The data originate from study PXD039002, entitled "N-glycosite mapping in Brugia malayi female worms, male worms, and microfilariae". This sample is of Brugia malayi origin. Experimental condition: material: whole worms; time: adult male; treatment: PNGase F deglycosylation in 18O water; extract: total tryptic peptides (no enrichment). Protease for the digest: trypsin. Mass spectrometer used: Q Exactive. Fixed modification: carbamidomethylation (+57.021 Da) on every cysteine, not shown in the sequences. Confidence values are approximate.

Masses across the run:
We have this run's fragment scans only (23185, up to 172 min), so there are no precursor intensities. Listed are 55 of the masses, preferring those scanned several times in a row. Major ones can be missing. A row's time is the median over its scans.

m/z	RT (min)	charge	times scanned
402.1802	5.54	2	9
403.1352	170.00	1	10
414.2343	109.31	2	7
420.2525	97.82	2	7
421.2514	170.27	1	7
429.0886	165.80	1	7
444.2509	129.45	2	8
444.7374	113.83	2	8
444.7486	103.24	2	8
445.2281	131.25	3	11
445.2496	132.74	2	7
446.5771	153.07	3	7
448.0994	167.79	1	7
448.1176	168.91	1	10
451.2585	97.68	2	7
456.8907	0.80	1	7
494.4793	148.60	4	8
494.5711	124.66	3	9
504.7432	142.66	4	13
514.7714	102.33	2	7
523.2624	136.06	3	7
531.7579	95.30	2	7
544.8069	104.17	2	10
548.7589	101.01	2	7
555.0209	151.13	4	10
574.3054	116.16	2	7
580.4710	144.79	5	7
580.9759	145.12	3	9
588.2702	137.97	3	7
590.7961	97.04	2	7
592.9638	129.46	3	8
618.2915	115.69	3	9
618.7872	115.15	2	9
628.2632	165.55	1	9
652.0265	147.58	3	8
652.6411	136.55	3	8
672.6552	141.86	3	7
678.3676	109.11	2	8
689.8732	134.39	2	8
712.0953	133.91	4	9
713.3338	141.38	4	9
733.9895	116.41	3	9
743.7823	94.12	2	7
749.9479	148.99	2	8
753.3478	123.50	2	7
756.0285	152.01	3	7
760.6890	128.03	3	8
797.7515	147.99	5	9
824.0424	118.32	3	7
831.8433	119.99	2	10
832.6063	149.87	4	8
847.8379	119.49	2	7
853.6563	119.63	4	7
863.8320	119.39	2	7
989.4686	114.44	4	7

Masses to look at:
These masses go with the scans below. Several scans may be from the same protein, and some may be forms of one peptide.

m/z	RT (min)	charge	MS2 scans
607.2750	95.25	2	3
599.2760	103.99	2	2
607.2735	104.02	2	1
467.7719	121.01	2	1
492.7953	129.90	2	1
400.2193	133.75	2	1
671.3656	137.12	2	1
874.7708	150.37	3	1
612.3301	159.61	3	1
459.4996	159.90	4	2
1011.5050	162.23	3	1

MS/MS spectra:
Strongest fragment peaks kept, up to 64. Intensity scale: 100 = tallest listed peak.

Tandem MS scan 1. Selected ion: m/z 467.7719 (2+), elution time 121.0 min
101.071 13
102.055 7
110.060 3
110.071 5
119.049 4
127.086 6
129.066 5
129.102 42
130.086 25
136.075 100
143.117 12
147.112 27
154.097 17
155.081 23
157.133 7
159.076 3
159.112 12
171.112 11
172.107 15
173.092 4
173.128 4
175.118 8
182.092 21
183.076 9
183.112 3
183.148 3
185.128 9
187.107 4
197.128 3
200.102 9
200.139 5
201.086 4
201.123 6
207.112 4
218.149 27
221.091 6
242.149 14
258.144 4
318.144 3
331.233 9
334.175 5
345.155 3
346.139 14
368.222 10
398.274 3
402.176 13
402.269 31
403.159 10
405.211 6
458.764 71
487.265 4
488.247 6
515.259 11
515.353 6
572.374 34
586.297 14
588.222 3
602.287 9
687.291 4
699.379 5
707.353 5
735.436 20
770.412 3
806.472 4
Peak labels: 101.071: a1; 129.102: y1-18; 130.086: y1-17; 136.075: immonium Y; 143.117: internal GI-28; 147.112: y1; 157.133: internal IA-28; 171.112: internal GI; 172.107: a2; 182.092: b2-18; 183.076: b2-17; 185.128: internal IA; 200.102: b2; 200.139: y2-18; 201.123: y2-17; 218.149: y2; 221.091: internal YG; 242.149: internal GIA; 331.233: y3; 334.175: internal YGI; 345.155: b3-18; 346.139: b3-17; 368.222: y7(2+); 402.176: b4-18; 402.269: y4; 403.159: b4-17; 405.211: internal AYGI; 458.764: precursor-18(2+); 515.259: b5-18; 515.353: y5; 572.374: y6; 586.297: b6-18; 699.379: b7-18; 735.436: y7; 770.412: b8-18; 806.472: y8
Putative IDs:
  QAYGIALAK (99%)

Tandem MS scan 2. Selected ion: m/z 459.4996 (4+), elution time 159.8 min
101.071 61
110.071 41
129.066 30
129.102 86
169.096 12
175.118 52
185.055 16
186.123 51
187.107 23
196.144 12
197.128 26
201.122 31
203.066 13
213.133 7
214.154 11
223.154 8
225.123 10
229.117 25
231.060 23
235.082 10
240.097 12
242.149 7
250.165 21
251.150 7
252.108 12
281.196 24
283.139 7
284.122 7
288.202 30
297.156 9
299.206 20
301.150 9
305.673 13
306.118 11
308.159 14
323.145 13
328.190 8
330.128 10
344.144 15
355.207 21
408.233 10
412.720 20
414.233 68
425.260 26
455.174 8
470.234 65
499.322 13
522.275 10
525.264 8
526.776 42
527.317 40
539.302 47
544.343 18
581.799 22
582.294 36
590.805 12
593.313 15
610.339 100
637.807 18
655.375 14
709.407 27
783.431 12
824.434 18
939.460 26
Peak labels: 101.071: immonium Q; 110.071: immonium H; 169.096: b2-17; 175.118: y1; 186.123: b2; 201.122: internal ID-28; 203.066: internal DD-28; 213.133: y3(2+); 214.154: internal IQ-28; 223.154: internal HL-28; 229.117: internal ID; 231.060: internal DD; 242.149: internal IQ; 251.150: internal HL; 252.108: internal NH; 281.196: b3-18; 288.202: y2; 299.206: b3; 305.673: y5(2+); 323.145: internal ANH; 328.190: b6(2+); 330.128: internal DDV; 344.144: internal LDD; 355.207: y6(2+); 408.233: y3-17; 412.720: y7(2+); 414.233: b4; 425.260: y3; 470.234: y8(2+); 499.322: a5; 522.275: y4-17; 526.776: y9(2+); 527.317: b5; 539.302: y4; 581.799: y10-18(2+); 582.294: y10-17(2+); 590.805: y10(2+); 610.339: y5; 655.375: b6; 709.407: y6; 783.431: b7; 824.434: y7; 939.460: y8
Putative IDs:
  GKIDIQQLDDVANHLR (99%)

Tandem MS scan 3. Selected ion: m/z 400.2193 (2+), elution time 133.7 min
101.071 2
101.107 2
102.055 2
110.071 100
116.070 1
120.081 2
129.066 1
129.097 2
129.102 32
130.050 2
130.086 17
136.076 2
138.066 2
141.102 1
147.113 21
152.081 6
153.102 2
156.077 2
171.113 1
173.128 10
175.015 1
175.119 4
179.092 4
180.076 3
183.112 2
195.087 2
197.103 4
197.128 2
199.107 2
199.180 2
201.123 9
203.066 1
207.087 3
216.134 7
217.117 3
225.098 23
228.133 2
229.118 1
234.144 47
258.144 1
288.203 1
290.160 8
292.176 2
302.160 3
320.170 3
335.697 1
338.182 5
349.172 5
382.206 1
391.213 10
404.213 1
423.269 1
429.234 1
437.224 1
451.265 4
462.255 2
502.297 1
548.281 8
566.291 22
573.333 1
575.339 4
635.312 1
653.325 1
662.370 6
Peak labels: 101.107: immonium K; 110.071: immonium H; 129.102: y1-18; 130.086: y1-17; 147.113: y1; 173.128: internal SL-28; 183.112: internal SL-18; 197.103: a2; 201.123: internal SL; 203.066: internal DS; 207.087: b2-18; 216.134: y2-18; 217.117: y2-17; 225.098: b2; 229.118: internal LD; 234.144: y2; 320.170: b3-18; 338.182: b3; 349.172: y3; 391.213: precursor-18(2+); 423.269: a4; 429.234: internal SLLD; 451.265: b4; 462.255: y4; 548.281: b5-18; 566.291: b5; 575.339: y5; 635.312: b6-18; 653.325: b6; 662.370: y6
Putative IDs:
  HSLLDSK (99%)

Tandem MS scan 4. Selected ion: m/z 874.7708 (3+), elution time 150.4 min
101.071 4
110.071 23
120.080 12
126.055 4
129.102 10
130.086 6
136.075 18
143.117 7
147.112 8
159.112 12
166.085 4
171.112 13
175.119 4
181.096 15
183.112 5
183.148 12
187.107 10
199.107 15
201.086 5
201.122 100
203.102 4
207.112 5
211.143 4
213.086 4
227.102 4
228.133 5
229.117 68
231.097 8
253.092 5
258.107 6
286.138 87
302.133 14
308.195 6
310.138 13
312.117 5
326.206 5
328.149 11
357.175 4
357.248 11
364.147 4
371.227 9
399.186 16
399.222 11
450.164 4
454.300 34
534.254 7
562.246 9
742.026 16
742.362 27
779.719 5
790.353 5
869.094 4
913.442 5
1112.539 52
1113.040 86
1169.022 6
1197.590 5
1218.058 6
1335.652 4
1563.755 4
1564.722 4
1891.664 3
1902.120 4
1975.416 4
Peak labels: 101.071: immonium Q; 110.071: immonium H; 129.102: y1-18; 130.086: y1-17; 136.075: immonium Y; 143.117: internal LG-28; 147.112: y1; 171.112: internal LG; 181.096: internal PT-18; 183.148: internal LP-28; 199.107: internal PT; 201.086: internal EA; 201.122: a2; 203.102: internal TE-28; 211.143: internal LP; 213.086: internal TE-18; 228.133: internal VQ; 229.117: b2; 231.097: internal TE; 253.092: internal HD; 258.107: internal QE; 286.138: b3; 302.133: internal TEA; 308.195: internal PPI; 310.138: internal PTE-18; 328.149: internal PTE; 357.175: internal EVQ; 357.248: y3; 364.147: internal EAY; 371.227: a4; 399.186: internal PTEA; 399.222: b4; 454.300: y4; 562.246: internal PTEAY; 779.719: y21(3+); 869.094: precursor-17(3+); 913.442: y16(2+); 1112.539: y20(2+); 1113.040: y20(2+) M+1; 1197.590: y22(2+); 1335.652: y12; 1563.755: y14
Putative IDs:
  DLGLPTEAYVEVQEVHDDGTPPIK (90%)

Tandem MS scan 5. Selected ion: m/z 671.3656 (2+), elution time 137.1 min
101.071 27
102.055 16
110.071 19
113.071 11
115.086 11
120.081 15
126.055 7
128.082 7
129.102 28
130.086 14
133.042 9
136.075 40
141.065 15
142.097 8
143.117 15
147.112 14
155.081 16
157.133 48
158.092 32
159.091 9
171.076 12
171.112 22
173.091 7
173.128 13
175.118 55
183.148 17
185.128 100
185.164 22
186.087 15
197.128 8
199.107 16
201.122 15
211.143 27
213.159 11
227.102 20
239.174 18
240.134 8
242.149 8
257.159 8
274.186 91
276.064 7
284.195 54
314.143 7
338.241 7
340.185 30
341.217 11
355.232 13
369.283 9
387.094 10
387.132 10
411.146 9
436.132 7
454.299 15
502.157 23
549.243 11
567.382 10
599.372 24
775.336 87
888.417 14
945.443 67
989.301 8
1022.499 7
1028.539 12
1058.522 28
Peak labels: 102.055: immonium E; 133.042: immonium C(cam); 143.117: internal AV-28; 157.133: a2; 158.092: y1-17; 171.112: internal AV; 175.118: y1; 183.148: internal LP-28; 185.128: b2; 185.164: internal VI-28; 199.107: internal PE-28; 211.143: internal LP; 213.159: internal VI; 227.102: internal PE; 257.159: y2-17; 274.186: y2; 276.064: internal CD; 284.195: b3; 340.185: internal LPE; 341.217: internal AVIG; 387.132: internal PEC; 454.299: b5; 502.157: internal PECD; 549.243: y4; 567.382: b6; 775.336: y6; 888.417: y7; 945.443: y8; 1058.522: y9
Putative IDs:
  LAVIGLPECDVR (99%)

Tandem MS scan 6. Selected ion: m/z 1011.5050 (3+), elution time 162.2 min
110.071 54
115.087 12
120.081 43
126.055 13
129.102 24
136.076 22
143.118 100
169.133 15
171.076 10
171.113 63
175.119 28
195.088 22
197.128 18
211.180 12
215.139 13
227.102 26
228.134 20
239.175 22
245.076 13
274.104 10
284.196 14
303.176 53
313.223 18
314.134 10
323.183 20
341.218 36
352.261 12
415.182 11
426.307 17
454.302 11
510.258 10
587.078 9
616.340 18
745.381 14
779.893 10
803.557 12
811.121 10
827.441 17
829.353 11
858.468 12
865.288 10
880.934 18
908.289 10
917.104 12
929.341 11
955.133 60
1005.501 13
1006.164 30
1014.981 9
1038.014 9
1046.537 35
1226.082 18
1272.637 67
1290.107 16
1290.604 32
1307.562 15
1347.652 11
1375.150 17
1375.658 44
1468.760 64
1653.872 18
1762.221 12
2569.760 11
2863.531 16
Peak labels: 110.071: immonium H; 143.118: a2; 169.133: internal PV-28; 171.113: b2; 175.119: y1; 195.088: internal HG; 197.128: internal PV; 215.139: internal TI; 227.102: internal PE; 245.076: internal ED; 284.196: b3; 303.176: y2; 313.223: a4; 314.134: internal PES; 323.183: internal HGK; 341.218: b4; 415.182: internal GIED; 426.307: a5; 454.302: b5; 510.258: internal PVPES; 616.340: y5; 745.381: y6; 827.441: y15(2+); 858.468: y7; 880.934: b16(2+); 917.104: y24(3+); 1005.501: precursor-18(3+); 1046.537: y9; 1272.637: y11; 1290.107: y22(2+); 1290.604: y22(2+) M+1; 1375.150: y24(2+); 1375.658: y24(2+) M+1; 1468.760: y13; 1653.872: y15
Putative IDs:
  GIIGIEDEDNWHGKPVPESTIEAIEQR (99%)

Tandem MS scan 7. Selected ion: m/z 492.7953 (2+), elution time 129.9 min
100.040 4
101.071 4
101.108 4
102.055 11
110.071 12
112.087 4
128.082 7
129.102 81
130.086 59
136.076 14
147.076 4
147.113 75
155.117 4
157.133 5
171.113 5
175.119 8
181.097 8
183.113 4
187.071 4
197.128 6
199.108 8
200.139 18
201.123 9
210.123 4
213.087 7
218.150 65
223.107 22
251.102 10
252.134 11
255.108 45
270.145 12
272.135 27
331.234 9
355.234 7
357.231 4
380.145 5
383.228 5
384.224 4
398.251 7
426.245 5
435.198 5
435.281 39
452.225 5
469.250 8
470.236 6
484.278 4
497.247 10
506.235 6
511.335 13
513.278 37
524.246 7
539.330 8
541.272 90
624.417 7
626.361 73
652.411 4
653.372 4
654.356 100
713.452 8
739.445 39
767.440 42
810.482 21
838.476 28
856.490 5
Peak labels: 101.108: immonium K; 112.087: immonium R-17; 129.102: y1-18; 130.086: y1-17; 147.113: y1; 171.113: internal PT-28; 181.097: internal PT-18; 199.108: internal PT; 200.139: y2-18; 201.123: y2-17; 218.150: y2; 252.134: internal PTA-18; 255.108: b2-17; 270.145: internal PTA; 272.135: b2; 331.234: y3; 357.231: y7(2+); 383.228: internal PTAI; 384.224: b7(2+); 426.245: internal RPTA; 435.281: y8(2+); 452.225: b4-18; 470.236: b4; 484.278: precursor-17(2+); 513.278: a5; 524.246: b5-17; 541.272: b5; 626.361: a6; 654.356: b6; 713.452: y7; 739.445: a7; 767.440: b7; 810.482: a8; 838.476: b8
Putative IDs:
  DRPTAIIAK (99%)

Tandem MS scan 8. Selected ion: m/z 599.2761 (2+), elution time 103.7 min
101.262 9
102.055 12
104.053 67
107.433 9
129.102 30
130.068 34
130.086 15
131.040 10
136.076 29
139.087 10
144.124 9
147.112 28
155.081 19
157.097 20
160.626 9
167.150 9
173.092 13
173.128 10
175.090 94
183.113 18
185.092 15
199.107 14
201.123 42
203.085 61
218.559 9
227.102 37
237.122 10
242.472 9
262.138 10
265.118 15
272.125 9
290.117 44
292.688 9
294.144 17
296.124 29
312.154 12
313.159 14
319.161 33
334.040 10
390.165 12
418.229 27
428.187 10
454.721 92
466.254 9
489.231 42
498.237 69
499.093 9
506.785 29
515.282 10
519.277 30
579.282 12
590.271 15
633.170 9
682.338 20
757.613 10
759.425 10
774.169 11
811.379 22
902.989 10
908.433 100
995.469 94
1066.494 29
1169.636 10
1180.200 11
Peak labels: 102.055: immonium E; 104.053: immonium M; 129.102: y1-18; 130.086: y1-17; 136.076: immonium Y; 147.112: y1; 157.097: internal VG; 173.128: internal TV-28; 175.090: a2; 183.113: internal TV-18; 185.092: internal SP; 199.107: internal PE-28; 201.123: internal TV; 203.085: b2; 227.102: internal PE; 237.122: internal YT-28; 262.138: y2; 265.118: internal YT; 272.125: internal VGD; 290.117: b3; 319.161: y3; 390.165: internal PEY; 418.229: y4; 454.721: y8(2+); 489.231: y9-18(2+); 498.237: y9(2+); 519.277: y5; 590.271: precursor-18(2+); 682.338: y6; 811.379: y7; 908.433: y8; 995.469: y9; 1066.494: y10
Putative IDs:
  MASPEYTVGDK (99%)

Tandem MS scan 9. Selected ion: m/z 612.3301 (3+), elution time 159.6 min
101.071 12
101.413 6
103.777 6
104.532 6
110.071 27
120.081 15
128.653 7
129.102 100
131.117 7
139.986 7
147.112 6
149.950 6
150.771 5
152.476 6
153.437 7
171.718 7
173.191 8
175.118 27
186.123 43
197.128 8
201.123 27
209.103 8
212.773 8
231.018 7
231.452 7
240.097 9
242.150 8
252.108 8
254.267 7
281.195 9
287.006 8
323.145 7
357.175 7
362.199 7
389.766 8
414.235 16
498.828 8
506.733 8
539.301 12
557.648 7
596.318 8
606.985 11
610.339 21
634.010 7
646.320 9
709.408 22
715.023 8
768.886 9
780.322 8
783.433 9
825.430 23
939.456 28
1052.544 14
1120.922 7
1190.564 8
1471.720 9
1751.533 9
Same neutral mass as scan 2, at another charge and at about the same time. Recurring here: scan 2's b2, b4, b7, y1, y4, y5, y6 and y8.
Peak labels: 101.071: immonium Q; 110.071: immonium H; 175.118: y1; 186.123: b2; 281.195: b3-18; 323.145: internal ANH; 357.175: internal DIQ; 414.235: b4; 539.301: y4; 610.339: y5; 646.320: y11-17(2+); 709.408: y6; 768.886: y13(2+); 783.433: b7; 825.430: y14(2+); 939.456: y8; 1052.544: y9
Putative IDs:
  GKIDIQQLDDVANHLR (99%)

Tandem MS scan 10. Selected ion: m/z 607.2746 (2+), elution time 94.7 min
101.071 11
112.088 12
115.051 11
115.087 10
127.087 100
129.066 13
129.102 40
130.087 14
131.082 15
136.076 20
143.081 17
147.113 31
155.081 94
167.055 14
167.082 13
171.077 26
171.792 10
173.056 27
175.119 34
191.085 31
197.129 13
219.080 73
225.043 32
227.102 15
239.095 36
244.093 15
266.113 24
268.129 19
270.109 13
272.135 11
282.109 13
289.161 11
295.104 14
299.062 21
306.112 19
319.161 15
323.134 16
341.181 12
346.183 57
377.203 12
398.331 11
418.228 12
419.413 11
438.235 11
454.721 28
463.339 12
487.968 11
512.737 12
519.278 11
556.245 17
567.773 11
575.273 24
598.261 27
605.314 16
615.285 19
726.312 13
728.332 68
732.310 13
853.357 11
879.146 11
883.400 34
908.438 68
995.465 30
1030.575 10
Relative to scan 8, this peptide measures about 16.00 Da heavier. Shared peaks include scan 8's y1, y3, y4, y5, y8, y8(2+) and y9. Moved by the same mass: scan 8's b2 to 219.080, b3 to 306.112.
Peak labels: 129.102: y1-18; 130.087: y1-17; 136.076: immonium Y; 147.113: y1; 155.081: b2-64; 191.085: a2; 219.080: b2; 306.112: b3; 319.161: y3; 418.228: y4; 454.721: y8(2+); 519.278: y5; 575.273: precursor-64(2+); 908.438: y8; 995.465: y9
Putative IDs:
  M(+15.99)ASPEYTVGDK (99%)

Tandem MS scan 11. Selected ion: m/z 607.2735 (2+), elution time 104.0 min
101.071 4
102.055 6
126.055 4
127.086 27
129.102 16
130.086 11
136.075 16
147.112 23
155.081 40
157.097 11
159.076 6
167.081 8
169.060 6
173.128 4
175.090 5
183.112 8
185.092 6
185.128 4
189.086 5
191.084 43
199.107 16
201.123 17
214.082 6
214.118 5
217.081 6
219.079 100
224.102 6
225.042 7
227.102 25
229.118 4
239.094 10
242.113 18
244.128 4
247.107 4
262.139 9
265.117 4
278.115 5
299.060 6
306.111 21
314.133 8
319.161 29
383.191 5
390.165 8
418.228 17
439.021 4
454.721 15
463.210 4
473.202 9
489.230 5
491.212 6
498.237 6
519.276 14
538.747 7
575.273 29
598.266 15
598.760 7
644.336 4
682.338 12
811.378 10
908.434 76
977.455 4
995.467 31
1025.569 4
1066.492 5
The same precursor as scan 10, but 9 min later. Shared peaks include scan 10's b3, y1, y3, y4, y5, y8, y8(2+) and y9.
Peak labels: 102.055: immonium E; 129.102: y1-18; 130.086: y1-17; 136.075: immonium Y; 147.112: y1; 155.081: b2-64; 157.097: internal VG; 159.076: internal AS; 167.081: internal SP-18; 173.128: internal TV-28; 183.112: internal TV-18; 185.092: internal SP; 191.084: a2; 199.107: internal PE-28; 201.123: internal TV; 219.079: b2; 227.102: internal PE; 242.113: b3-64; 244.128: y2-18; 247.107: internal YT-18; 262.139: y2; 265.117: internal YT; 278.115: a3; 306.111: b3; 314.133: internal SPE; 319.161: y3; 390.165: internal PEY; 418.228: y4; 454.721: y8(2+); 489.230: y9-18(2+); 491.212: internal PEYT; 498.237: y9(2+); 519.276: y5; 575.273: precursor-64(2+); 598.266: precursor-18(2+); 598.760: precursor-17(2+); 682.338: y6; 811.378: y7; 908.434: y8; 977.455: y9-18; 995.467: y9
Putative IDs:
  M(+15.99)ASPEYTVGDK (99%)

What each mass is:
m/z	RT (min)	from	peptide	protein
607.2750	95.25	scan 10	M(+15.99)ASPEYTVGDK	bma-tkt-1
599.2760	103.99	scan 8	MASPEYTVGDK	bma-tkt-1
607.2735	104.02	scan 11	M(+15.99)ASPEYTVGDK	bma-tkt-1
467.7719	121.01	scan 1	QAYGIALAK	bma-tkt-1
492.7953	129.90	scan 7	DRPTAIIAK	bma-tkt-1
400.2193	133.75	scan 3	HSLLDSK	4-hydroxyphenylpyruvate dioxygenase (A0A1I9GEI8)
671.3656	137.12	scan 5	LAVIGLPECDVR	4-hydroxyphenylpyruvate dioxygenase (A0A1I9GEI8)
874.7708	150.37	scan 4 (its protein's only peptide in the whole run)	DLGLPTEAYVEVQEVHDDGTPPIK	bma-rpn-8 (rests on one peptide)
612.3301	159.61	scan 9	GKIDIQQLDDVANHLR	bma-tkt-1
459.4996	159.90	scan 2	GKIDIQQLDDVANHLR	bma-tkt-1
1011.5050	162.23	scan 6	GIIGIEDEDNWHGKPVPESTIEAIEQR	bma-tkt-1

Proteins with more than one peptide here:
- Scans 1, 2, 6, 7, 8, 9, 10 and 11: 5 peptides of Transketolase (bma-tkt-1, A0A0K0IYT1). These scans cover residues 2-17, 230-238, 244-270, 302-312 and 317-325 of its 622 residues.
- Scans 3 and 5: 2 peptides of 4-hydroxyphenylpyruvate dioxygenase (Bm2502, A0A1I9GEI8). These scans cover residues 148-166 of its 403 residues.